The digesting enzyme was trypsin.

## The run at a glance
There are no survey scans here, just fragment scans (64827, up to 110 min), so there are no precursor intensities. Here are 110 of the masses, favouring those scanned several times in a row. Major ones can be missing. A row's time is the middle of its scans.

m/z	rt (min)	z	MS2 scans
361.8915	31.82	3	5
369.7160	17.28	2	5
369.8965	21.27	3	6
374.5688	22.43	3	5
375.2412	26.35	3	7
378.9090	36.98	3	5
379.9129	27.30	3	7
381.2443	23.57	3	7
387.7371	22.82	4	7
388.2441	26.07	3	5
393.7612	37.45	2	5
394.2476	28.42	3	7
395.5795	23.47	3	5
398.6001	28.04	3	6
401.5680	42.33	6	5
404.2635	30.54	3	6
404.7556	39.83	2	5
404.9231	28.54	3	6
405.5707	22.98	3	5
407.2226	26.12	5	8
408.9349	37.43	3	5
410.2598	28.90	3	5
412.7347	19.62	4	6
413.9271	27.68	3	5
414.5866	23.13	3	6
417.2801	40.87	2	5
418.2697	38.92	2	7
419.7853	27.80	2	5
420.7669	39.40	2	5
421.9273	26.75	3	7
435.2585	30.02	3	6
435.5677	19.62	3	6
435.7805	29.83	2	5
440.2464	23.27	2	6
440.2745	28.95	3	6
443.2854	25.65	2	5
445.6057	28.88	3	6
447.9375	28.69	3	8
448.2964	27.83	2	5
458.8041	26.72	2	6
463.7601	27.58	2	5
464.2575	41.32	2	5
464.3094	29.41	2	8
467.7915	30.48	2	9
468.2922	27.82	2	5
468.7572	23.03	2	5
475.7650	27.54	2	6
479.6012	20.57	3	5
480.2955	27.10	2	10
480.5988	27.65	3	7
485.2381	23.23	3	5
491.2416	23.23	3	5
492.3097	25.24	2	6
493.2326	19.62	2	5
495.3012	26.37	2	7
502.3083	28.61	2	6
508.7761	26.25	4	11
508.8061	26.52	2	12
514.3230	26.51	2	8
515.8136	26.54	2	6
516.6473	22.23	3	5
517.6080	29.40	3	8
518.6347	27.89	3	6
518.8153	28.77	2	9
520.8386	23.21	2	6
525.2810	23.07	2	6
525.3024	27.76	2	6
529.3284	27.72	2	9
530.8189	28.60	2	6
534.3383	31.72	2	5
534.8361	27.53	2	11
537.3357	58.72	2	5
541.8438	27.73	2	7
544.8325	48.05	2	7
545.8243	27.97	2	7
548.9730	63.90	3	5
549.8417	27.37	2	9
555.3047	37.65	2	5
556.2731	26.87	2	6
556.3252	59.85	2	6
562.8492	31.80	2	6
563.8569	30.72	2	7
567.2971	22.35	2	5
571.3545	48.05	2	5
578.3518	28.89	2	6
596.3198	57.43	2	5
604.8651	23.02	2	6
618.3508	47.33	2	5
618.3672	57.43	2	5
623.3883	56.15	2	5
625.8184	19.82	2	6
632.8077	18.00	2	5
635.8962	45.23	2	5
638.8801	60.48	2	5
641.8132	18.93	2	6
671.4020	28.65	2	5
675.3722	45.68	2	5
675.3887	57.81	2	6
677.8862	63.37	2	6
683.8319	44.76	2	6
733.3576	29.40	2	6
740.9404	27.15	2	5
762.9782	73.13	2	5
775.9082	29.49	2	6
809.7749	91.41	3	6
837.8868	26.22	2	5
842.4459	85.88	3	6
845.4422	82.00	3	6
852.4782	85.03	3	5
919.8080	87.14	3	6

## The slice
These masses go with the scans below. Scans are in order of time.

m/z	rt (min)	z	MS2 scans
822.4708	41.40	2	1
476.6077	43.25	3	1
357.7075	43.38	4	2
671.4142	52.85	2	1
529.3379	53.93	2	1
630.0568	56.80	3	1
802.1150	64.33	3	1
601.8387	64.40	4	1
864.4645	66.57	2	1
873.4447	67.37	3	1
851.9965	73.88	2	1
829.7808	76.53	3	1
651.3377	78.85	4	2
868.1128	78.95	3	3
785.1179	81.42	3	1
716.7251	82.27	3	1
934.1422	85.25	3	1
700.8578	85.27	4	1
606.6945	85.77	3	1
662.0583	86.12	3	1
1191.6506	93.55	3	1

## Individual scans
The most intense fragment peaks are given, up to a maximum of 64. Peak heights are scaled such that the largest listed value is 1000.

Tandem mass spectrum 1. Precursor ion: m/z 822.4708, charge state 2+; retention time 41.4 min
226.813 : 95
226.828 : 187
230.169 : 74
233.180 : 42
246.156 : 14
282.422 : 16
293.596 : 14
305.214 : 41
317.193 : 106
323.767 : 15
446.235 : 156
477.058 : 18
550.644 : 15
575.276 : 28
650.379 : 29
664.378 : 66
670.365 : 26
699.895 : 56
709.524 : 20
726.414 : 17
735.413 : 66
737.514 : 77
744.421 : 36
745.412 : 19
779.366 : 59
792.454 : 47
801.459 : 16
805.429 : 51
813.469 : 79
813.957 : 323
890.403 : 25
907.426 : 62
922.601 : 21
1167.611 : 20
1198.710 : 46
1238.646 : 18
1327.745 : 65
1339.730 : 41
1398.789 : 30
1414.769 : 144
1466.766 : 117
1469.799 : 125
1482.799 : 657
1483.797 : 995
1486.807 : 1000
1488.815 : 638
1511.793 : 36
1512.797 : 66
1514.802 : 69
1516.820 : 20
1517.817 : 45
Candidates:
1) [TMTpro]-K[TMTpro]QGFEEAAR	99%
Ions assigned:
226.813 : 95 <none>
226.828 : 187 <none>
230.169 : 74 <none>
233.180 : 42 <none>
246.156 : 14 <y2>
282.422 : 16 <none>
293.596 : 14 <none>
305.214 : 41 <intact tag>
317.193 : 106 <y3>
323.767 : 15 <none>
446.235 : 156 <y4>
477.058 : 18 <none>
550.644 : 15 <none>
575.276 : 28 <y5>
650.379 : 29 <none>
664.378 : 66 <b6++>
670.365 : 26 <none>
699.895 : 56 <b7++>
709.524 : 20 <a1>
726.414 : 17 <b8-H2O++>
735.413 : 66 <b8++>
737.514 : 77 <b1>
744.421 : 36 <none>
745.412 : 19 <none>
779.366 : 59 <y7>
792.454 : 47 <none>
801.459 : 16 <none>
805.429 : 51 <none>
813.469 : 79 <prec-H2O++>
813.957 : 323 <prec-NH3++>
890.403 : 25 <y8-NH3>
907.426 : 62 <y8>
922.601 : 21 <b3>
1167.611 : 20 <none>
1198.710 : 46 <b5>
1238.646 : 18 <none>
1327.745 : 65 <b6>
1339.730 : 41 <none>
1398.789 : 30 <b7>
1414.769 : 144 <none>
1466.766 : 117 <none>
1469.799 : 125 <none>
1482.799 : 657 <none>
1483.797 : 995 <none>
1486.807 : 1000 <none>
1488.815 : 638 <none>
1511.793 : 36 <none>
1512.797 : 66 <none>
1514.802 : 69 <none>
1516.820 : 20 <none>
1517.817 : 45 <none>

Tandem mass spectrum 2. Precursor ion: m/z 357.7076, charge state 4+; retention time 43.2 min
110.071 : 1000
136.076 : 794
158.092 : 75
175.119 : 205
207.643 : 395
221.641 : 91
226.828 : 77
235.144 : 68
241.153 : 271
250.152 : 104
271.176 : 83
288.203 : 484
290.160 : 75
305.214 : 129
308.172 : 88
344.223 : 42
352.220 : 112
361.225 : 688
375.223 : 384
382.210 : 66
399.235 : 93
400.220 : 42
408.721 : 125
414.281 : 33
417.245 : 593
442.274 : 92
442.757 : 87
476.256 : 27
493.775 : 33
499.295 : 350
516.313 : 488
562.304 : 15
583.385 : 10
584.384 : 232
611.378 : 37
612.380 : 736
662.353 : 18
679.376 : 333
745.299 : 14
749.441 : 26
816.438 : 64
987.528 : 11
Candidates:
1) [TMTpro]-HGLHYVELR	99%
Ions assigned:
110.071 : 1000 <immonium H>
136.076 : 794 <immonium Y>
158.092 : 75 <y1-NH3>
175.119 : 205 <y1>
207.643 : 395 <none>
221.641 : 91 <b1++>
226.828 : 77 <none>
235.144 : 68 <none>
241.153 : 271 <none>
250.152 : 104 <b2++>
271.176 : 83 <y2-NH3>
288.203 : 484 <y2>
290.160 : 75 <none>
305.214 : 129 <intact tag>
308.172 : 88 <internal-GLH>
344.223 : 42 <none>
352.220 : 112 <none>
361.225 : 688 <none>
375.223 : 384 <b4++>
382.210 : 66 <none>
399.235 : 93 <y3-H2O>
400.220 : 42 <y3-NH3>
408.721 : 125 <y6++>
414.281 : 33 <a1>
417.245 : 593 <y3>
442.274 : 92 <b1>
442.757 : 87 <none>
476.256 : 27 <none>
493.775 : 33 <y8++>
499.295 : 350 <b2>
516.313 : 488 <y4>
562.304 : 15 <none>
583.385 : 10 <none>
584.384 : 232 <a3>
611.378 : 37 <none>
612.380 : 736 <b3>
662.353 : 18 <y5-NH3>
679.376 : 333 <y5>
745.299 : 14 <none>
749.441 : 26 <b4>
816.438 : 64 <y6>
987.528 : 11 <none>

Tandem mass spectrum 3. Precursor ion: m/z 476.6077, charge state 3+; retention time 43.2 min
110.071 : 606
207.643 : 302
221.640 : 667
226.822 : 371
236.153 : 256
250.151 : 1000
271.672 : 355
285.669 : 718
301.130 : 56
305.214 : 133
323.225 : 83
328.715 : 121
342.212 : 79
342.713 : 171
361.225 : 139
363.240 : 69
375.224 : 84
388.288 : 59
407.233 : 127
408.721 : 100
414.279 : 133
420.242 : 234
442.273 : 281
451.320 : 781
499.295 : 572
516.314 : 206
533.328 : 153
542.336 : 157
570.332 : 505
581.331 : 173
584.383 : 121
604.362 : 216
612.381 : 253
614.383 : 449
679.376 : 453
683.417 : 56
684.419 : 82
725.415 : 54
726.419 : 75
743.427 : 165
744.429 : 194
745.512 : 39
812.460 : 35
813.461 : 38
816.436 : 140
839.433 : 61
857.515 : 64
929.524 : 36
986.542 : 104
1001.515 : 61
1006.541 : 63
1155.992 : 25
Same neutral mass as scan 2, in a different charge state and at about the same time. Shared peaks include that scan's b2, b2++, b3, b4++, y4, y5, y6 and y6++.
Candidates:
1) [TMTpro]-HGLHYVELR	99%
Ions assigned:
110.071 : 606 <immonium H>
207.643 : 302 <none>
221.640 : 667 <b1++>
226.822 : 371 <none>
236.153 : 256 <none>
250.151 : 1000 <b2++>
271.672 : 355 <none>
285.669 : 718 <none>
301.130 : 56 <internal-HY>
305.214 : 133 <intact tag>
323.225 : 83 <none>
328.715 : 121 <none>
342.212 : 79 <none>
342.713 : 171 <none>
361.225 : 139 <none>
363.240 : 69 <none>
375.224 : 84 <b4++>
388.288 : 59 <none>
407.233 : 127 <none>
408.721 : 100 <y6++>
414.279 : 133 <a1>
420.242 : 234 <none>
442.273 : 281 <b1>
451.320 : 781 <none>
499.295 : 572 <b2>
516.314 : 206 <y4>
533.328 : 153 <none>
542.336 : 157 <none>
570.332 : 505 <none>
581.331 : 173 <none>
584.383 : 121 <a3>
604.362 : 216 <none>
612.381 : 253 <b3>
614.383 : 449 <none>
679.376 : 453 <y5>
683.417 : 56 <none>
684.419 : 82 <none>
725.415 : 54 <none>
726.419 : 75 <none>
743.427 : 165 <none>
744.429 : 194 <none>
745.512 : 39 <none>
812.460 : 35 <none>
813.461 : 38 <none>
816.436 : 140 <y6>
839.433 : 61 <none>
857.515 : 64 <none>
929.524 : 36 <y7>
986.542 : 104 <y8>
1001.515 : 61 <none>
1006.541 : 63 <none>
1155.992 : 25 <none>
Apparently also in the isolation window: [TMTpro]-HGALEYK[TMTpro], charge 3, m/z 475.95; its peaks: 451.320 is y1, 570.332 is b3, 614.383 is y2, 683.417 is b4, 743.427 is y3, 812.460 is b5

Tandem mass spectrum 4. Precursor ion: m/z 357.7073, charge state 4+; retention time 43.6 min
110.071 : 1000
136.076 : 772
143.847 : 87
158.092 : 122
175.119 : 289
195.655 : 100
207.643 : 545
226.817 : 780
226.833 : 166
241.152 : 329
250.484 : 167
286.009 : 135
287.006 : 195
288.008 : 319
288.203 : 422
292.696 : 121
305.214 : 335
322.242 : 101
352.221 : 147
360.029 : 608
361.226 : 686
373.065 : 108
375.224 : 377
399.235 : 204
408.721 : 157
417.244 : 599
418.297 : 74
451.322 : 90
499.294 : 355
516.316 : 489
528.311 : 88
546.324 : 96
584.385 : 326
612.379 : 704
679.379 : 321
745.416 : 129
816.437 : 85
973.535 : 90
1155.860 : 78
The same neutral mass as scan 3, in a different charge state and at about the same time. Recurring here: scan 3's b2, b3, b4++, y4, y5, y6 and y6++.
Candidates:
1) [TMTpro]-HGLHYVELR	99%
Ions assigned:
110.071 : 1000 <immonium H>
136.076 : 772 <immonium Y>
143.847 : 87 <none>
158.092 : 122 <y1-NH3>
175.119 : 289 <y1>
195.655 : 100 <none>
207.643 : 545 <none>
226.817 : 780 <none>
226.833 : 166 <none>
241.152 : 329 <none>
250.484 : 167 <b4+++>
286.009 : 135 <none>
287.006 : 195 <none>
288.008 : 319 <none>
288.203 : 422 <y2>
292.696 : 121 <none>
305.214 : 335 <intact tag>
322.242 : 101 <none>
352.221 : 147 <none>
360.029 : 608 <none>
361.226 : 686 <none>
373.065 : 108 <none>
375.224 : 377 <b4++>
399.235 : 204 <y3-H2O>
408.721 : 157 <y6++>
417.244 : 599 <y3>
418.297 : 74 <none>
451.322 : 90 <none>
499.294 : 355 <b2>
516.316 : 489 <y4>
528.311 : 88 <none>
546.324 : 96 <none>
584.385 : 326 <a3>
612.379 : 704 <b3>
679.379 : 321 <y5>
745.416 : 129 <none>
816.437 : 85 <y6>
973.535 : 90 <none>
1155.860 : 78 <none>

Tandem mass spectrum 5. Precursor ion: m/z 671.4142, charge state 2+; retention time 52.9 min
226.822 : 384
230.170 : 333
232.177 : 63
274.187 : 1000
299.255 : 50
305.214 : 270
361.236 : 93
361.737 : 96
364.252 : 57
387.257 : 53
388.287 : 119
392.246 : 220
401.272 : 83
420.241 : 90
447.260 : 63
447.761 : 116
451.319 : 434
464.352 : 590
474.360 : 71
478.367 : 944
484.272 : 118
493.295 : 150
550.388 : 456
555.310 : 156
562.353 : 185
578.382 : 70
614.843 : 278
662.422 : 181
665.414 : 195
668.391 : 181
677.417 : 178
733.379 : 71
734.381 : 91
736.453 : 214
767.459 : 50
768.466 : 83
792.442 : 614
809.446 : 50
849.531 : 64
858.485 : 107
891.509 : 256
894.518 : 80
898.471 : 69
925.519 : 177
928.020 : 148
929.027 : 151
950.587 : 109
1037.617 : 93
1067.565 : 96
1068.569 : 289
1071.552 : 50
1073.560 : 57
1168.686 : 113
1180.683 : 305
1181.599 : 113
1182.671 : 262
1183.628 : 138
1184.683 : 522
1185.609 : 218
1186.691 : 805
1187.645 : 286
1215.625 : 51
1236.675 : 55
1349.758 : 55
Candidates:
1) [TMTpro]-STLADVK[TMTpro]	99%
Ions assigned:
226.822 : 384 <none>
230.170 : 333 <none>
232.177 : 63 <none>
274.187 : 1000 <none>
299.255 : 50 <none>
305.214 : 270 <intact tag>
361.236 : 93 <none>
361.737 : 96 <none>
364.252 : 57 <a1>
387.257 : 53 <none>
388.287 : 119 <none>
392.246 : 220 <b1>
401.272 : 83 <none>
420.241 : 90 <none>
447.260 : 63 <none>
447.761 : 116 <none>
451.319 : 434 <y1>
464.352 : 590 <none>
474.360 : 71 <none>
478.367 : 944 <none>
484.272 : 118 <none>
493.295 : 150 <b2>
550.388 : 456 <y2>
555.310 : 156 <none>
562.353 : 185 <none>
578.382 : 70 <a3>
614.843 : 278 <none>
662.422 : 181 <none>
665.414 : 195 <y3>
668.391 : 181 <none>
677.417 : 178 <b4>
733.379 : 71 <none>
734.381 : 91 <none>
736.453 : 214 <y4>
767.459 : 50 <none>
768.466 : 83 <none>
792.442 : 614 <b5>
809.446 : 50 <none>
849.531 : 64 <y5>
858.485 : 107 <none>
891.509 : 256 <b6>
894.518 : 80 <none>
898.471 : 69 <none>
925.519 : 177 <none>
928.020 : 148 <none>
929.027 : 151 <none>
950.587 : 109 <y6>
1037.617 : 93 <none>
1067.565 : 96 <none>
1068.569 : 289 <none>
1071.552 : 50 <none>
1073.560 : 57 <none>
1168.686 : 113 <none>
1180.683 : 305 <none>
1181.599 : 113 <none>
1182.671 : 262 <none>
1183.628 : 138 <none>
1184.683 : 522 <none>
1185.609 : 218 <none>
1186.691 : 805 <none>
1187.645 : 286 <none>
1215.625 : 51 <none>
1236.675 : 55 <none>
1349.758 : 55 <none>

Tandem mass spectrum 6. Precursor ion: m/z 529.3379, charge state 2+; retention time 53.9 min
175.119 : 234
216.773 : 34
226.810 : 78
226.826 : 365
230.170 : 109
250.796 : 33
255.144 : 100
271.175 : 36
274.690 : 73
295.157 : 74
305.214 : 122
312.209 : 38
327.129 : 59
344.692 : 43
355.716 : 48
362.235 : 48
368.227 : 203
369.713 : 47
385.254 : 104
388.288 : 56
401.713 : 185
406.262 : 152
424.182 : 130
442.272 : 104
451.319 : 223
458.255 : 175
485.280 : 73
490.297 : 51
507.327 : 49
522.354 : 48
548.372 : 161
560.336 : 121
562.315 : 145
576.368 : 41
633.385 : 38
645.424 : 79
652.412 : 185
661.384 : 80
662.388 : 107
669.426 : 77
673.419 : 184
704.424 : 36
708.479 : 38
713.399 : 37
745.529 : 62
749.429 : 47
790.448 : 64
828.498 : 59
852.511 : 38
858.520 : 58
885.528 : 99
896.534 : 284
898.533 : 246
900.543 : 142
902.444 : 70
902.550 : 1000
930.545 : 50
Candidates: no confident match

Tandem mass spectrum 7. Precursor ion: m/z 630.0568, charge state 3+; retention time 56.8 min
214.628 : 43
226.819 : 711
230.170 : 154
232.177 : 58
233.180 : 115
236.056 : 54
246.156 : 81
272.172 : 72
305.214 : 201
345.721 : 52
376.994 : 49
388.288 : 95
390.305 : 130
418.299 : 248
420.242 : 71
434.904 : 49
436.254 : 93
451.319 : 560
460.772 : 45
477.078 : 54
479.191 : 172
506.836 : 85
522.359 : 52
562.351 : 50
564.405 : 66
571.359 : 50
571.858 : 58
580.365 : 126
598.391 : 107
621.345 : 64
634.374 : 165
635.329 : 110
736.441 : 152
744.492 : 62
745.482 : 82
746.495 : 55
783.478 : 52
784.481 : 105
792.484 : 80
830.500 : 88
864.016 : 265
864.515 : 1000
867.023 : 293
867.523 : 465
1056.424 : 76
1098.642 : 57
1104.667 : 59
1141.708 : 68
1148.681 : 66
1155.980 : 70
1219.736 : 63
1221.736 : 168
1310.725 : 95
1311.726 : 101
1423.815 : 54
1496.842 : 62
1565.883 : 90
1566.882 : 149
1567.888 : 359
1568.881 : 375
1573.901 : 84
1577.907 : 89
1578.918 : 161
Candidates:
1) [TMTpro]-ISEIEK[TMTpro]EK[TMTpro]	99%
Ions assigned:
214.628 : 43 <none>
226.819 : 711 <none>
230.170 : 154 <none>
232.177 : 58 <none>
233.180 : 115 <none>
236.056 : 54 <none>
246.156 : 81 <none>
272.172 : 72 <none>
305.214 : 201 <intact tag>
345.721 : 52 <none>
376.994 : 49 <none>
388.288 : 95 <none>
390.305 : 130 <a1>
418.299 : 248 <b1>
420.242 : 71 <none>
434.904 : 49 <none>
436.254 : 93 <none>
451.319 : 560 <y1>
460.772 : 45 <none>
477.078 : 54 <none>
479.191 : 172 <none>
506.836 : 85 <y3++>
522.359 : 52 <none>
562.351 : 50 <y2-H2O>
564.405 : 66 <none>
571.359 : 50 <y4++>
571.858 : 58 <y4++ iso1>
580.365 : 126 <y2>
598.391 : 107 <none>
621.345 : 64 <none>
634.374 : 165 <b3>
635.329 : 110 <none>
736.441 : 152 <none>
744.492 : 62 <none>
745.482 : 82 <none>
746.495 : 55 <none>
783.478 : 52 <none>
784.481 : 105 <none>
792.484 : 80 <none>
830.500 : 88 <none>
864.016 : 265 <none>
864.515 : 1000 <none>
867.023 : 293 <none>
867.523 : 465 <none>
1056.424 : 76 <none>
1098.642 : 57 <none>
1104.667 : 59 <none>
1141.708 : 68 <y4>
1148.681 : 66 <none>
1155.980 : 70 <none>
1219.736 : 63 <none>
1221.736 : 168 <none>
1310.725 : 95 <none>
1311.726 : 101 <none>
1423.815 : 54 <none>
1496.842 : 62 <none>
1565.883 : 90 <none>
1566.882 : 149 <none>
1567.888 : 359 <none>
1568.881 : 375 <none>
1573.901 : 84 <none>
1577.907 : 89 <none>
1578.918 : 161 <none>

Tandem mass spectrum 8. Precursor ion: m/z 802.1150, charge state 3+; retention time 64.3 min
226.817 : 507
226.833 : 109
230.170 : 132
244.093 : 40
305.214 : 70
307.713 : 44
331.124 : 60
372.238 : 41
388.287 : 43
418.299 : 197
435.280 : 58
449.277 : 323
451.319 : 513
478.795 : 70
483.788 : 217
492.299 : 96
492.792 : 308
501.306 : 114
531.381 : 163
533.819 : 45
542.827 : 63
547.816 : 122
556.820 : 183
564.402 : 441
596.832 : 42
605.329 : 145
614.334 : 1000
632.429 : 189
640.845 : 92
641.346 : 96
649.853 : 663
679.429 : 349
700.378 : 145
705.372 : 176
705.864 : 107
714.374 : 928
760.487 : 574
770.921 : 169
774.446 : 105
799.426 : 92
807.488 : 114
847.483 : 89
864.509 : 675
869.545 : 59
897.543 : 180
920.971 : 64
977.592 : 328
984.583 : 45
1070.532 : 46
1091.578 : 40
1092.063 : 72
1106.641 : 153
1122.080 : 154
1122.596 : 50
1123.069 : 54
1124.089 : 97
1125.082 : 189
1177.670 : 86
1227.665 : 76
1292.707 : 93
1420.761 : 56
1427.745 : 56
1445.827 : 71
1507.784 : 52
Candidates:
1) [TMTpro]-LLTQHSQDAELGQDLK[TMTpro]	99%
Ions assigned:
226.817 : 507 <none>
226.833 : 109 <none>
230.170 : 132 <none>
244.093 : 40 <internal-QD>
305.214 : 70 <intact tag>
307.713 : 44 <none>
331.124 : 60 <internal-SQD>
372.238 : 41 <none>
388.287 : 43 <none>
418.299 : 197 <b1>
435.280 : 58 <none>
449.277 : 323 <b5++>
451.319 : 513 <y1>
478.795 : 70 <none>
483.788 : 217 <b6-H2O++>
492.299 : 96 <none>
492.792 : 308 <b6++>
501.306 : 114 <none>
531.381 : 163 <b2>
533.819 : 45 <none>
542.827 : 63 <none>
547.816 : 122 <b7-H2O++>
556.820 : 183 <b7++>
564.402 : 441 <y2>
596.832 : 42 <none>
605.329 : 145 <b8-H2O++>
614.334 : 1000 <b8++>
632.429 : 189 <b3>
640.845 : 92 <b9-H2O++>
641.346 : 96 <b9-NH3++>
649.853 : 663 <b9++>
679.429 : 349 <y3>
700.378 : 145 <none>
705.372 : 176 <b10-H2O++>
705.864 : 107 <b10-NH3++>
714.374 : 928 <b10++>
760.487 : 574 <b4>
770.921 : 169 <b11++>
774.446 : 105 <none>
799.426 : 92 <b12++>
807.488 : 114 <y4>
847.483 : 89 <y5-NH3>
864.509 : 675 <y5>
869.545 : 59 <a5>
897.543 : 180 <b5>
920.971 : 64 <b14++>
977.592 : 328 <y6>
984.583 : 45 <b6>
1070.532 : 46 <none>
1091.578 : 40 <none>
1092.063 : 72 <none>
1106.641 : 153 <y7>
1122.080 : 154 <none>
1122.596 : 50 <none>
1123.069 : 54 <none>
1124.089 : 97 <none>
1125.082 : 189 <none>
1177.670 : 86 <y8>
1227.665 : 76 <b8>
1292.707 : 93 <y9>
1420.761 : 56 <y10>
1427.745 : 56 <b10>
1445.827 : 71 <none>
1507.784 : 52 <y11>

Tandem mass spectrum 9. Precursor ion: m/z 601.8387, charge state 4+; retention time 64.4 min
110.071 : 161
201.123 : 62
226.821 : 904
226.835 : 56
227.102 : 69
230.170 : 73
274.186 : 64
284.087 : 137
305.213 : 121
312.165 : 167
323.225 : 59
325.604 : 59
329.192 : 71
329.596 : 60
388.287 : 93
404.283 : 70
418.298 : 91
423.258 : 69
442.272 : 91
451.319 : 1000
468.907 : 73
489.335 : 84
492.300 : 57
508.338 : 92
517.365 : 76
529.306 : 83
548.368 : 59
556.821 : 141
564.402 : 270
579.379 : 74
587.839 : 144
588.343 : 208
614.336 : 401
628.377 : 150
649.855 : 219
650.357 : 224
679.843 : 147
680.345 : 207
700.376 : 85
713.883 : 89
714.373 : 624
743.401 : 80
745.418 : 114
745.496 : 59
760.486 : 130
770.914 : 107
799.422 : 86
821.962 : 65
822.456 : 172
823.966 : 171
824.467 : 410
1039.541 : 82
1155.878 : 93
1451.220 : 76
The same neutral mass as scan 8, in a different charge state and at about the same time. The peaks in common include scan 8's b7++, b8++, b9++, b10++, b11++, b12++, y1 and y2.
Candidates:
1) [TMTpro]-LLTQHSQDAELGQDLK[TMTpro]	99%
Ions assigned:
110.071 : 161 <immonium H>
201.123 : 62 <none>
226.821 : 904 <none>
226.835 : 56 <none>
227.102 : 69 <none>
230.170 : 73 <none>
274.186 : 64 <none>
284.087 : 137 <none>
305.213 : 121 <intact tag>
312.165 : 167 <none>
323.225 : 59 <none>
325.604 : 59 <none>
329.192 : 71 <none>
329.596 : 60 <none>
388.287 : 93 <none>
404.283 : 70 <none>
418.298 : 91 <b1>
423.258 : 69 <none>
442.272 : 91 <none>
451.319 : 1000 <y1>
468.907 : 73 <none>
489.335 : 84 <none>
492.300 : 57 <none>
508.338 : 92 <none>
517.365 : 76 <none>
529.306 : 83 <none>
548.368 : 59 <none>
556.821 : 141 <b7++>
564.402 : 270 <y2>
579.379 : 74 <none>
587.839 : 144 <none>
588.343 : 208 <none>
614.336 : 401 <b8++>
628.377 : 150 <none>
649.855 : 219 <b9++>
650.357 : 224 <b9++ iso1>
679.843 : 147 <none>
680.345 : 207 <none>
700.376 : 85 <none>
713.883 : 89 <none>
714.373 : 624 <b10++>
743.401 : 80 <none>
745.418 : 114 <none>
745.496 : 59 <none>
760.486 : 130 <b4>
770.914 : 107 <b11++>
799.422 : 86 <b12++>
821.962 : 65 <none>
822.456 : 172 <none>
823.966 : 171 <none>
824.467 : 410 <none>
1039.541 : 82 <none>
1155.878 : 93 <none>
1451.220 : 76 <none>

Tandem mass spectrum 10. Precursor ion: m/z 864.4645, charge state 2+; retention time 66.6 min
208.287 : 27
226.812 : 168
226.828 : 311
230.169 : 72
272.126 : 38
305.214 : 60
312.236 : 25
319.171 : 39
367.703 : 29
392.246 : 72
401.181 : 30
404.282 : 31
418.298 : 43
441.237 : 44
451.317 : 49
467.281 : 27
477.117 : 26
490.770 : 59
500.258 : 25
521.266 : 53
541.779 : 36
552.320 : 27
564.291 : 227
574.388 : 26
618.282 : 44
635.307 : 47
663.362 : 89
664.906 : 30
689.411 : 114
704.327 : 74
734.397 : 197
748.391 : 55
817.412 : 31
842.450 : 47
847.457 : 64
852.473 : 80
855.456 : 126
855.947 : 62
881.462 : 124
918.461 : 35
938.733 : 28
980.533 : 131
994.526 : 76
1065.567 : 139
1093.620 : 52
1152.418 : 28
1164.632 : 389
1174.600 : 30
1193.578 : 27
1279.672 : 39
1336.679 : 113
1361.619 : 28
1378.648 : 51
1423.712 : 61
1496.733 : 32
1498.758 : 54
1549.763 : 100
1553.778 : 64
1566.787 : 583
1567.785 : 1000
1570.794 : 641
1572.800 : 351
Candidates:
1) [TMTpro]-SGDVAFVINTTSGR	99%
Ions assigned:
208.287 : 27 <none>
226.812 : 168 <none>
226.828 : 311 <none>
230.169 : 72 <none>
272.126 : 38 <none>
305.214 : 60 <intact tag>
312.236 : 25 <none>
319.171 : 39 <y3>
367.703 : 29 <none>
392.246 : 72 <b1>
401.181 : 30 <none>
404.282 : 31 <none>
418.298 : 43 <none>
441.237 : 44 <none>
451.317 : 49 <none>
467.281 : 27 <none>
477.117 : 26 <none>
490.770 : 59 <none>
500.258 : 25 <none>
521.266 : 53 <y5>
541.779 : 36 <none>
552.320 : 27 <none>
564.291 : 227 <b3>
574.388 : 26 <none>
618.282 : 44 <y6-NH3>
635.307 : 47 <y6>
663.362 : 89 <b4>
664.906 : 30 <none>
689.411 : 114 <none>
704.327 : 74 <none>
734.397 : 197 <b5>
748.391 : 55 <y7>
817.412 : 31 <none>
842.450 : 47 <none>
847.457 : 64 <y8>
852.473 : 80 <none>
855.456 : 126 <prec-H2O++>
855.947 : 62 <prec-NH3++>
881.462 : 124 <b6>
918.461 : 35 <none>
938.733 : 28 <none>
980.533 : 131 <b7>
994.526 : 76 <y9>
1065.567 : 139 <y10>
1093.620 : 52 <b8>
1152.418 : 28 <none>
1164.632 : 389 <y11>
1174.600 : 30 <none>
1193.578 : 27 <none>
1279.672 : 39 <y12>
1336.679 : 113 <y13>
1361.619 : 28 <none>
1378.648 : 51 <none>
1423.712 : 61 <none>
1496.733 : 32 <none>
1498.758 : 54 <none>
1549.763 : 100 <none>
1553.778 : 64 <none>
1566.787 : 583 <none>
1567.785 : 1000 <none>
1570.794 : 641 <none>
1572.800 : 351 <none>

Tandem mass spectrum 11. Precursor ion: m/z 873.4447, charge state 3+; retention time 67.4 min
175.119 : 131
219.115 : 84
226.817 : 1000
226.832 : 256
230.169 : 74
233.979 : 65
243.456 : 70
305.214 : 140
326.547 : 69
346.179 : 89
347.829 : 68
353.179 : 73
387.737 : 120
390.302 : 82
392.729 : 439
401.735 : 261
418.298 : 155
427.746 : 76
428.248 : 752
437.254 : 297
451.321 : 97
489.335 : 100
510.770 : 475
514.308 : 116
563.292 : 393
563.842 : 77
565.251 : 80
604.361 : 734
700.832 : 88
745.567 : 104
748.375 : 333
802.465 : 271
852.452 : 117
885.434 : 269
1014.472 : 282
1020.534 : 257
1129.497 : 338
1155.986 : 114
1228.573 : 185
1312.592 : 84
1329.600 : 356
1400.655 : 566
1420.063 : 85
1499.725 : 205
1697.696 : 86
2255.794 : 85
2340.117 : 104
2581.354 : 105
Candidates:
1) [TMTpro]-LADPTAM[Oxidation]VVATVDEHGQPYQR	99%
Ions assigned:
175.119 : 131 <y1>
219.115 : 84 <none>
226.817 : 1000 <none>
226.832 : 256 <none>
230.169 : 74 <none>
233.979 : 65 <none>
243.456 : 70 <none>
305.214 : 140 <intact tag>
326.547 : 69 <none>
346.179 : 89 <y5++>
347.829 : 68 <none>
353.179 : 73 <none>
387.737 : 120 <none>
390.302 : 82 <a1>
392.729 : 439 <none>
401.735 : 261 <none>
418.298 : 155 <b1>
427.746 : 76 <none>
428.248 : 752 <none>
437.254 : 297 <none>
451.321 : 97 <none>
489.335 : 100 <b2>
510.770 : 475 <none>
514.308 : 116 <none>
563.292 : 393 <y4>
563.842 : 77 <none>
565.251 : 80 <y9++>
604.361 : 734 <b3>
700.832 : 88 <y12++>
745.567 : 104 <none>
748.375 : 333 <y6>
802.465 : 271 <b5>
852.452 : 117 <none>
885.434 : 269 <y7>
1014.472 : 282 <y8>
1020.534 : 257 <b7>
1129.497 : 338 <y9>
1155.986 : 114 <none>
1228.573 : 185 <y10>
1312.592 : 84 <y11-NH3>
1329.600 : 356 <none>
1400.655 : 566 <y12>
1420.063 : 85 <none>
1499.725 : 205 <y13>
1697.696 : 86 <none>
2255.794 : 85 <none>
2340.117 : 104 <none>
2581.354 : 105 <none>

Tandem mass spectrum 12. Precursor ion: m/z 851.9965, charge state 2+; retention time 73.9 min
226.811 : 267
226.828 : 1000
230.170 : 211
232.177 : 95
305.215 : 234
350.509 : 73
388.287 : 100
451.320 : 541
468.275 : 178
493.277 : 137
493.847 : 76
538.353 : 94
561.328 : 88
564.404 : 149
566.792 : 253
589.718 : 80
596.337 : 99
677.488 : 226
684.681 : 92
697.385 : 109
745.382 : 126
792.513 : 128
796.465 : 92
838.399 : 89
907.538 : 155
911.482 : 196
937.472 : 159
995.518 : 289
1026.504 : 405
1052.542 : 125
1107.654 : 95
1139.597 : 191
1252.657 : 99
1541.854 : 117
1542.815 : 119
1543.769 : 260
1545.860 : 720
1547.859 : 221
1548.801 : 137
Candidates:
1) [TMTpro]-YGATVDDILK[TMTpro]	99%
Ions assigned:
226.811 : 267 <none>
226.828 : 1000 <none>
230.170 : 211 <none>
232.177 : 95 <none>
305.215 : 234 <intact tag>
350.509 : 73 <none>
388.287 : 100 <none>
451.320 : 541 <y1>
468.275 : 178 <b1>
493.277 : 137 <none>
493.847 : 76 <none>
538.353 : 94 <none>
561.328 : 88 <none>
564.404 : 149 <y2>
566.792 : 253 <none>
589.718 : 80 <none>
596.337 : 99 <b3>
677.488 : 226 <y3>
684.681 : 92 <none>
697.385 : 109 <b4>
745.382 : 126 <none>
792.513 : 128 <y4>
796.465 : 92 <b5>
838.399 : 89 <none>
907.538 : 155 <y5>
911.482 : 196 <b6>
937.472 : 159 <none>
995.518 : 289 <none>
1026.504 : 405 <b7>
1052.542 : 125 <none>
1107.654 : 95 <y7>
1139.597 : 191 <b8>
1252.657 : 99 <b9>
1541.854 : 117 <none>
1542.815 : 119 <none>
1543.769 : 260 <none>
1545.860 : 720 <none>
1547.859 : 221 <none>
1548.801 : 137 <none>

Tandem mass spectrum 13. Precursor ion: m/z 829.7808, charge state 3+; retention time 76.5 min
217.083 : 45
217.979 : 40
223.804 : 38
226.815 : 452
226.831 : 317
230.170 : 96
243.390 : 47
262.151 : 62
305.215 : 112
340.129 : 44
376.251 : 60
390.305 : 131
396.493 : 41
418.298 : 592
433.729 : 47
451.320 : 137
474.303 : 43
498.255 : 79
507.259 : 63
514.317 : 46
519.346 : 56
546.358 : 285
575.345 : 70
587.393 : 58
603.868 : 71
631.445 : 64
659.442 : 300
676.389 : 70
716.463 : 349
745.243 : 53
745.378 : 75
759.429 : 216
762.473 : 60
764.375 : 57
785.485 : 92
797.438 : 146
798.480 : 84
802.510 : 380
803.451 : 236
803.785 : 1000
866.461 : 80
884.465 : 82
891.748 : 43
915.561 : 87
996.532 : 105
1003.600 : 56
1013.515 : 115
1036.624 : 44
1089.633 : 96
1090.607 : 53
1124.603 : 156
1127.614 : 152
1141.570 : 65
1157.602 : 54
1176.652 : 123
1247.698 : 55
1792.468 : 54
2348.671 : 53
Candidates:
1) [TMTpro]-ITYDSEQVASSSSGALITVVR	99%
Ions assigned:
217.083 : 45 <none>
217.979 : 40 <none>
223.804 : 38 <none>
226.815 : 452 <none>
226.831 : 317 <none>
230.170 : 96 <none>
243.390 : 47 <none>
262.151 : 62 <none>
305.215 : 112 <intact tag>
340.129 : 44 <none>
376.251 : 60 <none>
390.305 : 131 <a1>
396.493 : 41 <none>
418.298 : 592 <b1>
433.729 : 47 <none>
451.320 : 137 <none>
474.303 : 43 <y4>
498.255 : 79 <none>
507.259 : 63 <none>
514.317 : 46 <none>
519.346 : 56 <b2>
546.358 : 285 <none>
575.345 : 70 <none>
587.393 : 58 <y5>
603.868 : 71 <none>
631.445 : 64 <none>
659.442 : 300 <none>
676.389 : 70 <none>
716.463 : 349 <none>
745.243 : 53 <none>
745.378 : 75 <none>
759.429 : 216 <none>
762.473 : 60 <none>
764.375 : 57 <none>
785.485 : 92 <none>
797.438 : 146 <b4>
798.480 : 84 <none>
802.510 : 380 <none>
803.451 : 236 <none>
803.785 : 1000 <none>
866.461 : 80 <b5-H2O>
884.465 : 82 <b5>
891.748 : 43 <none>
915.561 : 87 <y9>
996.532 : 105 <none>
1003.600 : 56 <none>
1013.515 : 115 <b6>
1036.624 : 44 <none>
1089.633 : 96 <y11>
1090.607 : 53 <none>
1124.603 : 156 <none>
1127.614 : 152 <none>
1141.570 : 65 <b7>
1157.602 : 54 <none>
1176.652 : 123 <y12>
1247.698 : 55 <y13>
1792.468 : 54 <none>
2348.671 : 53 <none>

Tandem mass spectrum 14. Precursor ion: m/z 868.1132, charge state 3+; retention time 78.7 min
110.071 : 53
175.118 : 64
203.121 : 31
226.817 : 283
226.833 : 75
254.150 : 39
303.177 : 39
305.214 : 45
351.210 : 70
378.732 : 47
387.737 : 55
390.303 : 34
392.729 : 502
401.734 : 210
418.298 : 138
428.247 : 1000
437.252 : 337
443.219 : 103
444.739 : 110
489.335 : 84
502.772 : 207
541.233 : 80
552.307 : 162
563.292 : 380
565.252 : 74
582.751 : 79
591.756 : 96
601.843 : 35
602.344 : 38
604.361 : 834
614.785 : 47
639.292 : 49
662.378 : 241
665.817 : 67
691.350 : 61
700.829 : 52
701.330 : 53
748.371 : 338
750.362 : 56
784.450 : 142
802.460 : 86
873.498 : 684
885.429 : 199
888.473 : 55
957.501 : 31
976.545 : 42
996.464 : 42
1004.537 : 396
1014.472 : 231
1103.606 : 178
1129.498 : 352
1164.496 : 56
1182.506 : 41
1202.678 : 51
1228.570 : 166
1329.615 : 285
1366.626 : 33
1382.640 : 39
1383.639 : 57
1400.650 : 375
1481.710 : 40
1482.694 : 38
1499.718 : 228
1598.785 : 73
Relative to scan 11, the neutral mass is about 15.99 Da lighter. The peaks in common include scan 11's y7, y8, y9, y9++, y10, y12, y12++ and y13. Shifted by that mass: that scan's b7 to 1004.537.
Candidates:
1) [TMTpro]-LADPTAMVVATVDEHGQPYQR	99%
Ions assigned:
110.071 : 53 <immonium H>
175.118 : 64 <y1>
203.121 : 31 <none>
226.817 : 283 <none>
226.833 : 75 <none>
254.150 : 39 <none>
303.177 : 39 <y2>
305.214 : 45 <intact tag>
351.210 : 70 <none>
378.732 : 47 <none>
387.737 : 55 <none>
390.303 : 34 <a1>
392.729 : 502 <none>
401.734 : 210 <none>
418.298 : 138 <b1>
428.247 : 1000 <none>
437.252 : 337 <none>
443.219 : 103 <y7++>
444.739 : 110 <none>
489.335 : 84 <b2>
502.772 : 207 <none>
541.233 : 80 <none>
552.307 : 162 <none>
563.292 : 380 <y4>
565.252 : 74 <y9++>
582.751 : 79 <none>
591.756 : 96 <none>
601.843 : 35 <none>
602.344 : 38 <none>
604.361 : 834 <b3>
614.785 : 47 <y10++>
639.292 : 49 <none>
662.378 : 241 <none>
665.817 : 67 <none>
691.350 : 61 <y5>
700.829 : 52 <y12++>
701.330 : 53 <y12++ iso1>
748.371 : 338 <y6>
750.362 : 56 <y13++>
784.450 : 142 <b5-H2O>
802.460 : 86 <b5>
873.498 : 684 <b6>
885.429 : 199 <y7>
888.473 : 55 <none>
957.501 : 31 <none>
976.545 : 42 <a7>
996.464 : 42 <y8-H2O>
1004.537 : 396 <b7>
1014.472 : 231 <y8>
1103.606 : 178 <b8>
1129.498 : 352 <y9>
1164.496 : 56 <none>
1182.506 : 41 <none>
1202.678 : 51 <b9>
1228.570 : 166 <y10>
1329.615 : 285 <y11>
1366.626 : 33 <none>
1382.640 : 39 <y12-H2O>
1383.639 : 57 <y12-H2O iso1>
1400.650 : 375 <y12>
1481.710 : 40 <y13-H2O>
1482.694 : 38 <y13-NH3>
1499.718 : 228 <y13>
1598.785 : 73 <y14>

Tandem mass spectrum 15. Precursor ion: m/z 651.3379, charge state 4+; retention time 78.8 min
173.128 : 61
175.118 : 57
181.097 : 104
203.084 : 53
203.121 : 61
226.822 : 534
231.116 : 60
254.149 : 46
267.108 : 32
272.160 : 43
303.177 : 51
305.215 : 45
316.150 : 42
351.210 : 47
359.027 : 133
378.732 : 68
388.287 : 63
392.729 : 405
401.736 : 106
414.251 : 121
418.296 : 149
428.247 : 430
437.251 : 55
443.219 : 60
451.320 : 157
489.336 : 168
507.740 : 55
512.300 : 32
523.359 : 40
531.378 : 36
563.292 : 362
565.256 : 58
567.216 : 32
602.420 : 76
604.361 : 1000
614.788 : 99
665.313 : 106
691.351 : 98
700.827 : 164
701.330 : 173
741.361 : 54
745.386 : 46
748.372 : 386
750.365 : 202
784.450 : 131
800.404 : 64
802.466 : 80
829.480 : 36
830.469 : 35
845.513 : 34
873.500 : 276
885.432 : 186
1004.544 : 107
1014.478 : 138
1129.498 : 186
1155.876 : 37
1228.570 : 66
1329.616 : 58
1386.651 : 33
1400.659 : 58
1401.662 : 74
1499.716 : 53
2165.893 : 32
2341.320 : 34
The same neutral mass as scan 14, at another charge and at about the same time. Recurring here: that scan's y9++, y10, y10++, y11, y12, y12++, y13 and y13++.
Candidates:
1) [TMTpro]-LADPTAMVVATVDEHGQPYQR	99%
Ions assigned:
173.128 : 61 <none>
175.118 : 57 <y1>
181.097 : 104 <none>
203.084 : 53 <internal-AM>
203.121 : 61 <internal-MV-CO>
226.822 : 534 <none>
231.116 : 60 <internal-MV>
254.149 : 46 <internal-VAT-H2O>
267.108 : 32 <internal-EH>
272.160 : 43 <internal-VAT>
303.177 : 51 <y2>
305.215 : 45 <intact tag>
316.150 : 42 <internal-TVD>
351.210 : 47 <none>
359.027 : 133 <none>
378.732 : 68 <none>
388.287 : 63 <none>
392.729 : 405 <none>
401.736 : 106 <none>
414.251 : 121 <none>
418.296 : 149 <b1>
428.247 : 430 <none>
437.251 : 55 <none>
443.219 : 60 <y7++>
451.320 : 157 <none>
489.336 : 168 <b2>
507.740 : 55 <y8++>
512.300 : 32 <none>
523.359 : 40 <none>
531.378 : 36 <none>
563.292 : 362 <y4>
565.256 : 58 <y9++>
567.216 : 32 <none>
602.420 : 76 <none>
604.361 : 1000 <b3>
614.788 : 99 <y10++>
665.313 : 106 <y11++>
691.351 : 98 <y5>
700.827 : 164 <y12++>
701.330 : 173 <y12++ iso1>
741.361 : 54 <y13-H2O++>
745.386 : 46 <none>
748.372 : 386 <y6>
750.365 : 202 <y13++>
784.450 : 131 <b5-H2O>
800.404 : 64 <none>
802.466 : 80 <b5>
829.480 : 36 <none>
830.469 : 35 <none>
845.513 : 34 <none>
873.500 : 276 <b6>
885.432 : 186 <y7>
1004.544 : 107 <b7>
1014.478 : 138 <y8>
1129.498 : 186 <y9>
1155.876 : 37 <none>
1228.570 : 66 <y10>
1329.616 : 58 <y11>
1386.651 : 33 <none>
1400.659 : 58 <y12>
1401.662 : 74 <y12 iso1>
1499.716 : 53 <y13>
2165.893 : 32 <none>
2341.320 : 34 <none>

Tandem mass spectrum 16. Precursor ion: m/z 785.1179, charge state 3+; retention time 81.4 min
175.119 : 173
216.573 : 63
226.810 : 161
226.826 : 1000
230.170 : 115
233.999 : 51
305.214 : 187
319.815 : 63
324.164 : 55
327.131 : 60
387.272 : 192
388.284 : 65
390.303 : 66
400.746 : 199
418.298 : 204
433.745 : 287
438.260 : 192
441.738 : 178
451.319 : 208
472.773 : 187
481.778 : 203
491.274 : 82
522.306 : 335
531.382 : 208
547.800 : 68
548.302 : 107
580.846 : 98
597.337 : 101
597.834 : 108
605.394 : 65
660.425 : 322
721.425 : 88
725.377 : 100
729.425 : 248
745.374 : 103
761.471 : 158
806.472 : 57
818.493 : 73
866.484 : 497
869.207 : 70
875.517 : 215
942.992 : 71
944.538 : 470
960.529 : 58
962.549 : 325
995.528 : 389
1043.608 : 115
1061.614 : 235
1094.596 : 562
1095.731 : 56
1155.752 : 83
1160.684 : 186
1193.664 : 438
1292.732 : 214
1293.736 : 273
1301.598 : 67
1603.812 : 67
Candidates:
1) [TMTpro]-LIETGGSVVVVEHNLDVIR	99%
Ions assigned:
175.119 : 173 <y1>
216.573 : 63 <none>
226.810 : 161 <none>
226.826 : 1000 <none>
230.170 : 115 <none>
233.999 : 51 <none>
305.214 : 187 <intact tag>
319.815 : 63 <none>
324.164 : 55 <none>
327.131 : 60 <none>
387.272 : 192 <y3>
388.284 : 65 <none>
390.303 : 66 <a1>
400.746 : 199 <none>
418.298 : 204 <b1>
433.745 : 287 <y7++>
438.260 : 192 <none>
441.738 : 178 <none>
451.319 : 208 <none>
472.773 : 187 <none>
481.778 : 203 <none>
491.274 : 82 <none>
522.306 : 335 <none>
531.382 : 208 <b2>
547.800 : 68 <y9++>
548.302 : 107 <none>
580.846 : 98 <none>
597.337 : 101 <y10++>
597.834 : 108 <y10++ iso1>
605.394 : 65 <none>
660.425 : 322 <b3>
721.425 : 88 <none>
725.377 : 100 <none>
729.425 : 248 <y6>
745.374 : 103 <none>
761.471 : 158 <b4>
806.472 : 57 <none>
818.493 : 73 <b5>
866.484 : 497 <y7>
869.207 : 70 <none>
875.517 : 215 <b6>
942.992 : 71 <none>
944.538 : 470 <b7-H2O>
960.529 : 58 <none>
962.549 : 325 <b7>
995.528 : 389 <y8>
1043.608 : 115 <b8-H2O>
1061.614 : 235 <b8>
1094.596 : 562 <y9>
1095.731 : 56 <none>
1155.752 : 83 <none>
1160.684 : 186 <b9>
1193.664 : 438 <y10>
1292.732 : 214 <y11>
1293.736 : 273 <y11 iso1>
1301.598 : 67 <none>
1603.812 : 67 <none>

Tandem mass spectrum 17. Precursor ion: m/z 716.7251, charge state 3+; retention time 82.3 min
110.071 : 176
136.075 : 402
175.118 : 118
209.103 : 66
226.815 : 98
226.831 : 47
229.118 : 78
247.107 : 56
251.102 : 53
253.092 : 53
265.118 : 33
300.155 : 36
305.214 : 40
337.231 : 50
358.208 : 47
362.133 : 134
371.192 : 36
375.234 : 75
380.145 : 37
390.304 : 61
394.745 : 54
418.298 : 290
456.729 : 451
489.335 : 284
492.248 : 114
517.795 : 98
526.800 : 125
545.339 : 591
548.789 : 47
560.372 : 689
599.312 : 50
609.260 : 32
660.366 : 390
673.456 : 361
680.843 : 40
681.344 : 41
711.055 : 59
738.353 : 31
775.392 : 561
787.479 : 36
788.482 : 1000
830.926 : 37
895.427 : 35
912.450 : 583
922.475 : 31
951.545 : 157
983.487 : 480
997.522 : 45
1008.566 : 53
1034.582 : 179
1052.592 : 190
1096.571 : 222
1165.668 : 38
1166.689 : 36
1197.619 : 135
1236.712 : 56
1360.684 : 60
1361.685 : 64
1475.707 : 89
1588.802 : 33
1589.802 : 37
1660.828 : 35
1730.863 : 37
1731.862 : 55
Candidates:
1) [TMTpro]-IAAIDYTLAHDDGISLR	99%
Ions assigned:
110.071 : 176 <immonium H>
136.075 : 402 <immonium Y>
175.118 : 118 <y1>
209.103 : 66 <internal-AH>
226.815 : 98 <none>
226.831 : 47 <none>
229.118 : 78 <internal-ID>
247.107 : 56 <internal-YT-H2O>
251.102 : 53 <none>
253.092 : 53 <internal-HD>
265.118 : 33 <internal-YT>
300.155 : 36 <internal-AID>
305.214 : 40 <intact tag>
337.231 : 50 <none>
358.208 : 47 <y3-NH3>
362.133 : 134 <internal-DYT-H2O>
371.192 : 36 <internal-AAID>
375.234 : 75 <y3>
380.145 : 37 <internal-DYT>
390.304 : 61 <a1>
394.745 : 54 <none>
418.298 : 290 <b1>
456.729 : 451 <y8++>
489.335 : 284 <b2>
492.248 : 114 <y9++>
517.795 : 98 <none>
526.800 : 125 <none>
545.339 : 591 <y5>
548.789 : 47 <y10++>
560.372 : 689 <b3>
599.312 : 50 <y11++>
609.260 : 32 <none>
660.366 : 390 <y6>
673.456 : 361 <b4>
680.843 : 40 <y12++>
681.344 : 41 <y12++ iso1>
711.055 : 59 <none>
738.353 : 31 <y13++>
775.392 : 561 <y7>
787.479 : 36 <none>
788.482 : 1000 <b5>
830.926 : 37 <b13++>
895.427 : 35 <y8-NH3>
912.450 : 583 <y8>
922.475 : 31 <none>
951.545 : 157 <b6>
983.487 : 480 <y9>
997.522 : 45 <none>
1008.566 : 53 <none>
1034.582 : 179 <b7-H2O>
1052.592 : 190 <b7>
1096.571 : 222 <y10>
1165.668 : 38 <b8>
1166.689 : 36 <none>
1197.619 : 135 <y11>
1236.712 : 56 <b9>
1360.684 : 60 <y12>
1361.685 : 64 <y12 iso1>
1475.707 : 89 <y13>
1588.802 : 33 <y14>
1589.802 : 37 <y14 iso1>
1660.828 : 35 <none>
1730.863 : 37 <y16>
1731.862 : 55 <y16 iso1>

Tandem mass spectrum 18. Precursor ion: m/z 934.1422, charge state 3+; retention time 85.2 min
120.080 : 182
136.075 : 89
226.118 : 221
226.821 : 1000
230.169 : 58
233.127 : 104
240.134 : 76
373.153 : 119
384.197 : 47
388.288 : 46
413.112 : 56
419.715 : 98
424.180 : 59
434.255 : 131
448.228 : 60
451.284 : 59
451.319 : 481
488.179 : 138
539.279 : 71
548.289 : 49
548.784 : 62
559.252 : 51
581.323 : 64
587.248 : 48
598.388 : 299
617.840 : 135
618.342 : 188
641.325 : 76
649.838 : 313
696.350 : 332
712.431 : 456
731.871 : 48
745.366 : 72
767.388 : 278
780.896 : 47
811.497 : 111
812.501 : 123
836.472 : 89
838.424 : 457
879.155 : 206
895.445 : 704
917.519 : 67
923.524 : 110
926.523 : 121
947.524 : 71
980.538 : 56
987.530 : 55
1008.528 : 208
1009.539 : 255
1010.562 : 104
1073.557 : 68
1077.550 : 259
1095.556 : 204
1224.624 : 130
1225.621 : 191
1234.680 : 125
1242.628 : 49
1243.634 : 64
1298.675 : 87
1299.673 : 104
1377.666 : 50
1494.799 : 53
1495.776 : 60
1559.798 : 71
Candidates:
1) [TMTpro]-EFDAAGISFPYPQM[Oxidation]DVNFK[TMTpro]	99%
Ions assigned:
120.080 : 182 <immonium F>
136.075 : 89 <immonium Y>
226.118 : 221 <internal-PQ>
226.821 : 1000 <none>
230.169 : 58 <none>
233.127 : 104 <none>
240.134 : 76 <none>
373.153 : 119 <internal-PQM[Oxidation]>
384.197 : 47 <none>
388.288 : 46 <none>
413.112 : 56 <none>
419.715 : 98 <none>
424.180 : 59 <none>
434.255 : 131 <b1>
448.228 : 60 <none>
451.284 : 59 <none>
451.319 : 481 <y1>
488.179 : 138 <internal-PQM[Oxidation]D>
539.279 : 71 <none>
548.289 : 49 <none>
548.784 : 62 <none>
559.252 : 51 <none>
581.323 : 64 <b2>
587.248 : 48 <internal-PQM[Oxidation]DV>
598.388 : 299 <y2>
617.840 : 135 <y8-CH4SO++>
618.342 : 188 <y8-CH4SO++ iso1>
641.325 : 76 <y8-NH3++>
649.838 : 313 <y8++>
696.350 : 332 <b3>
712.431 : 456 <y3>
731.871 : 48 <none>
745.366 : 72 <none>
767.388 : 278 <b4>
780.896 : 47 <none>
811.497 : 111 <y4>
812.501 : 123 <none>
836.472 : 89 <none>
838.424 : 457 <b5>
879.155 : 206 <none>
895.445 : 704 <b6>
917.519 : 67 <none>
923.524 : 110 <none>
926.523 : 121 <y5>
947.524 : 71 <none>
980.538 : 56 <a7>
987.530 : 55 <none>
1008.528 : 208 <b7>
1009.539 : 255 <b7 iso1>
1010.562 : 104 <none>
1073.557 : 68 <y6>
1077.550 : 259 <b8-H2O>
1095.556 : 204 <b8>
1224.624 : 130 <b9-H2O>
1225.621 : 191 <b9-H2O iso1>
1234.680 : 125 <none>
1242.628 : 49 <b9>
1243.634 : 64 <b9 iso1>
1298.675 : 87 <y8>
1299.673 : 104 <y8 iso1>
1377.666 : 50 <none>
1494.799 : 53 <none>
1495.776 : 60 <none>
1559.798 : 71 <none>

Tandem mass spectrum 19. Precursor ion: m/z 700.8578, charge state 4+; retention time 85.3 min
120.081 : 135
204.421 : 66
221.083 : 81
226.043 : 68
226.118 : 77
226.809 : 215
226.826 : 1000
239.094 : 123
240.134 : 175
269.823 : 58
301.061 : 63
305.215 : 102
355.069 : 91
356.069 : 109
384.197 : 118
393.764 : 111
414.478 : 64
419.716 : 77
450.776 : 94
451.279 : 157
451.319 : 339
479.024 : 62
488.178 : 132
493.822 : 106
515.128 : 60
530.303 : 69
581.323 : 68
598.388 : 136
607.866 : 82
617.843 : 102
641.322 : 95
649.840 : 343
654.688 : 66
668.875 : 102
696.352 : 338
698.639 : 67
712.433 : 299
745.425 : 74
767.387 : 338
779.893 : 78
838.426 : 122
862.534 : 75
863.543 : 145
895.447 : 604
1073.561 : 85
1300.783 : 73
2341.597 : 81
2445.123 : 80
The same neutral mass as scan 18, at another charge and at about the same time. Recurring here: that scan's b4, b5, b6, y1, y2, y3, y6 and y8++.
Candidates:
1) [TMTpro]-EFDAAGISFPYPQM[Oxidation]DVNFK[TMTpro]	99%
Ions assigned:
120.081 : 135 <immonium F>
204.421 : 66 <none>
221.083 : 81 <none>
226.043 : 68 <none>
226.118 : 77 <internal-PQ>
226.809 : 215 <none>
226.826 : 1000 <none>
239.094 : 123 <none>
240.134 : 175 <none>
269.823 : 58 <none>
301.061 : 63 <none>
305.215 : 102 <intact tag>
355.069 : 91 <none>
356.069 : 109 <none>
384.197 : 118 <none>
393.764 : 111 <none>
414.478 : 64 <none>
419.716 : 77 <none>
450.776 : 94 <none>
451.279 : 157 <none>
451.319 : 339 <y1>
479.024 : 62 <none>
488.178 : 132 <internal-PQM[Oxidation]D>
493.822 : 106 <none>
515.128 : 60 <none>
530.303 : 69 <none>
581.323 : 68 <b2>
598.388 : 136 <y2>
607.866 : 82 <none>
617.843 : 102 <y8-CH4SO++>
641.322 : 95 <y8-NH3++>
649.840 : 343 <y8++>
654.688 : 66 <none>
668.875 : 102 <none>
696.352 : 338 <b3>
698.639 : 67 <none>
712.433 : 299 <y3>
745.425 : 74 <none>
767.387 : 338 <b4>
779.893 : 78 <y10++>
838.426 : 122 <b5>
862.534 : 75 <none>
863.543 : 145 <none>
895.447 : 604 <b6>
1073.561 : 85 <y6>
1300.783 : 73 <none>
2341.597 : 81 <none>
2445.123 : 80 <none>

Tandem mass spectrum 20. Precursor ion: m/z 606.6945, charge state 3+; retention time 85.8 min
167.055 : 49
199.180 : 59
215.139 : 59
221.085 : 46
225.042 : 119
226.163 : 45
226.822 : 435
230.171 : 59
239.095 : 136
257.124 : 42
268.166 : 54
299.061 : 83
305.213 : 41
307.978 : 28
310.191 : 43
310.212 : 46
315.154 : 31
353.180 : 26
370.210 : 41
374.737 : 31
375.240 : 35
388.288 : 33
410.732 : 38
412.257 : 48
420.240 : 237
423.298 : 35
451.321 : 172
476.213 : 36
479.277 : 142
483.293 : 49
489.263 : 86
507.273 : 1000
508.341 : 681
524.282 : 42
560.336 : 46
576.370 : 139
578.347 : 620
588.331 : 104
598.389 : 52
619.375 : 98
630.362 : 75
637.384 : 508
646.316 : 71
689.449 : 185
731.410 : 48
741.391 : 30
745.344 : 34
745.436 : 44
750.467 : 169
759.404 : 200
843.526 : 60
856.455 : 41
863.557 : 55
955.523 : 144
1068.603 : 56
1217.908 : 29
Candidates:
1) LGIQAFEPVLIEGK[TMTpro]	99%
Ions assigned:
167.055 : 49 <none>
199.180 : 59 <none>
215.139 : 59 <none>
221.085 : 46 <none>
225.042 : 119 <none>
226.163 : 45 <y1++>
226.822 : 435 <none>
230.171 : 59 <none>
239.095 : 136 <none>
257.124 : 42 <none>
268.166 : 54 <none>
299.061 : 83 <none>
305.213 : 41 <intact tag>
307.978 : 28 <none>
310.191 : 43 <y3-H2O++>
310.212 : 46 <internal-PVL>
315.154 : 31 <none>
353.180 : 26 <none>
370.210 : 41 <internal-GIQA>
374.737 : 31 <none>
375.240 : 35 <none>
388.288 : 33 <none>
410.732 : 38 <none>
412.257 : 48 <b4>
420.240 : 237 <none>
423.298 : 35 <internal-PVLI>
451.321 : 172 <y1>
476.213 : 36 <internal-QAFE>
479.277 : 142 <none>
483.293 : 49 <b5>
489.263 : 86 <none>
507.273 : 1000 <none>
508.341 : 681 <y2>
524.282 : 42 <none>
560.336 : 46 <none>
576.370 : 139 <none>
578.347 : 620 <none>
588.331 : 104 <none>
598.389 : 52 <none>
619.375 : 98 <y3-H2O>
630.362 : 75 <b6>
637.384 : 508 <y3>
646.316 : 71 <none>
689.449 : 185 <none>
731.410 : 48 <a7>
741.391 : 30 <b7-H2O>
745.344 : 34 <none>
745.436 : 44 <none>
750.467 : 169 <y4>
759.404 : 200 <b7>
843.526 : 60 <none>
856.455 : 41 <b8>
863.557 : 55 <y5>
955.523 : 144 <b9>
1068.603 : 56 <b10>
1217.908 : 29 <none>

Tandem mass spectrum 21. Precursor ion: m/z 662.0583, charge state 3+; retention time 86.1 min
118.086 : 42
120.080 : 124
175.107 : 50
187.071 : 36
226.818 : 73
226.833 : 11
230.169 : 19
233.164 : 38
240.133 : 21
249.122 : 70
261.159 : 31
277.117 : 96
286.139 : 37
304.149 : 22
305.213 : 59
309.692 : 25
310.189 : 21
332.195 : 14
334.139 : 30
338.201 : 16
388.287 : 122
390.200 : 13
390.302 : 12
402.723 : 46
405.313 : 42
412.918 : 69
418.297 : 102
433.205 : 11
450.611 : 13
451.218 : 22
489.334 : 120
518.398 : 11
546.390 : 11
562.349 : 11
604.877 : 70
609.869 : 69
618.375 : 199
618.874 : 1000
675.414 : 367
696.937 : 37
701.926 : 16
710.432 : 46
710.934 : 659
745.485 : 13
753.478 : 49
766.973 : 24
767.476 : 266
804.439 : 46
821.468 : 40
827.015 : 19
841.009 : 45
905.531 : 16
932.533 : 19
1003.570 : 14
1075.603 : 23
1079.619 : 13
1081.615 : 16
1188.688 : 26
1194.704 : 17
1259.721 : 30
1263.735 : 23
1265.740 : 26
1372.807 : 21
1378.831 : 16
Candidates:
1) [TMTpro]-LAEGEK[TMTpro]IALFEGV	99%
Ions assigned:
118.086 : 42 <y1>
120.080 : 124 <immonium F>
175.107 : 50 <y2>
187.071 : 36 <internal-EG>
226.818 : 73 <none>
226.833 : 11 <none>
230.169 : 19 <none>
233.164 : 38 <internal-LF-CO>
240.133 : 21 <none>
249.122 : 70 <internal-FE-CO>
261.159 : 31 <internal-LF>
277.117 : 96 <internal-FE>
286.139 : 37 <y3-H2O>
304.149 : 22 <y3>
305.213 : 59 <intact tag>
309.692 : 25 <none>
310.189 : 21 <none>
332.195 : 14 <internal-ALF>
334.139 : 30 <internal-FEG>
338.201 : 16 <none>
388.287 : 122 <none>
390.200 : 13 <internal-LFE>
390.302 : 12 <a1>
402.723 : 46 <none>
405.313 : 42 <none>
412.918 : 69 <none>
418.297 : 102 <b1>
433.205 : 11 <y4-H2O>
450.611 : 13 <none>
451.218 : 22 <y4>
489.334 : 120 <b2>
518.398 : 11 <internal-K[TMTpro]I-CO>
546.390 : 11 <internal-K[TMTpro]I>
562.349 : 11 <internal-EK[TMTpro]>
604.877 : 70 <none>
609.869 : 69 <b6-H2O++>
618.375 : 199 <b3>
618.874 : 1000 <b6++>
675.414 : 367 <b7++>
696.937 : 37 <none>
701.926 : 16 <b8-H2O++>
710.432 : 46 <none>
710.934 : 659 <b8++>
745.485 : 13 <none>
753.478 : 49 <none>
766.973 : 24 <none>
767.476 : 266 <b9++>
804.439 : 46 <b5>
821.468 : 40 <none>
827.015 : 19 <none>
841.009 : 45 <b10++>
905.531 : 16 <b11++>
932.533 : 19 <none>
1003.570 : 14 <none>
1075.603 : 23 <none>
1079.619 : 13 <none>
1081.615 : 16 <none>
1188.688 : 26 <none>
1194.704 : 17 <none>
1259.721 : 30 <none>
1263.735 : 23 <none>
1265.740 : 26 <none>
1372.807 : 21 <none>
1378.831 : 16 <none>

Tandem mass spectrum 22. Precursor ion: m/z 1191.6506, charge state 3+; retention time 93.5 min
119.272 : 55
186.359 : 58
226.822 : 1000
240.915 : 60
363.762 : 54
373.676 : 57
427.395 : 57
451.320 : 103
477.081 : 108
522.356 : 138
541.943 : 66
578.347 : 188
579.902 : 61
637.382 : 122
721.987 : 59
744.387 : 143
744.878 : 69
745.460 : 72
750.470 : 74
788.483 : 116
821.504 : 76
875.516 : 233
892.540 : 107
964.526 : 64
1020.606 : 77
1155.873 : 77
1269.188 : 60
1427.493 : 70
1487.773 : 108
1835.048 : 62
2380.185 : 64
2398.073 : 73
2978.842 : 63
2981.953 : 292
Candidates:
1) [TMTpro]-TATPLSPNSANELGAGIVNAEAAVQAAIDAK[TMTpro]	90%
Ions assigned:
119.272 : 55 <none>
186.359 : 58 <none>
226.822 : 1000 <none>
240.915 : 60 <none>
363.762 : 54 <none>
373.676 : 57 <none>
427.395 : 57 <none>
451.320 : 103 <y1>
477.081 : 108 <none>
522.356 : 138 <y2>
541.943 : 66 <none>
578.347 : 188 <b3>
579.902 : 61 <none>
637.382 : 122 <y3>
721.987 : 59 <none>
744.387 : 143 <none>
744.878 : 69 <none>
745.460 : 72 <none>
750.470 : 74 <y4>
788.483 : 116 <b5>
821.504 : 76 <y5>
875.516 : 233 <b6>
892.540 : 107 <y6>
964.526 : 64 <none>
1020.606 : 77 <y7>
1155.873 : 77 <none>
1269.188 : 60 <none>
1427.493 : 70 <none>
1487.773 : 108 <b12>
1835.048 : 62 <none>
2380.185 : 64 <none>
2398.073 : 73 <none>
2978.842 : 63 <none>
2981.953 : 292 <none>

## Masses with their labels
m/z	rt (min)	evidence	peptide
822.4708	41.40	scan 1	[TMTpro]-K[TMTpro]QGFEEAAR
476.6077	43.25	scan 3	[TMTpro]-HGLHYVELR
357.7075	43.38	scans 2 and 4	[TMTpro]-HGLHYVELR
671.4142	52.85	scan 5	[TMTpro]-STLADVK[TMTpro]
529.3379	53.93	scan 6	unlabelled
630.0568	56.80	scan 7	[TMTpro]-ISEIEK[TMTpro]EK[TMTpro]
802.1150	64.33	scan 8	[TMTpro]-LLTQHSQDAELGQDLK[TMTpro]
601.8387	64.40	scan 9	[TMTpro]-LLTQHSQDAELGQDLK[TMTpro]
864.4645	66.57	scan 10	[TMTpro]-SGDVAFVINTTSGR
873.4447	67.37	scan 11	[TMTpro]-LADPTAM[Oxidation]VVATVDEHGQPYQR
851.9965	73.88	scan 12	[TMTpro]-YGATVDDILK[TMTpro]
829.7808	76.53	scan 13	[TMTpro]-ITYDSEQVASSSSGALITVVR
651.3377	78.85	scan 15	[TMTpro]-LADPTAMVVATVDEHGQPYQR
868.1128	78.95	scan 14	[TMTpro]-LADPTAMVVATVDEHGQPYQR
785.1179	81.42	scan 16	[TMTpro]-LIETGGSVVVVEHNLDVIR
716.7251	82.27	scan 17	[TMTpro]-IAAIDYTLAHDDGISLR
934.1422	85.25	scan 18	[TMTpro]-EFDAAGISFPYPQM[Oxidation]DVNFK[TMTpro]
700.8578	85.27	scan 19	[TMTpro]-EFDAAGISFPYPQM[Oxidation]DVNFK[TMTpro]
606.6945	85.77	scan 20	LGIQAFEPVLIEGK[TMTpro]
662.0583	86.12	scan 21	[TMTpro]-LAEGEK[TMTpro]IALFEGV
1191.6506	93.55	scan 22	[TMTpro]-TATPLSPNSANELGAGIVNAEAAVQAAIDAK[TMTpro]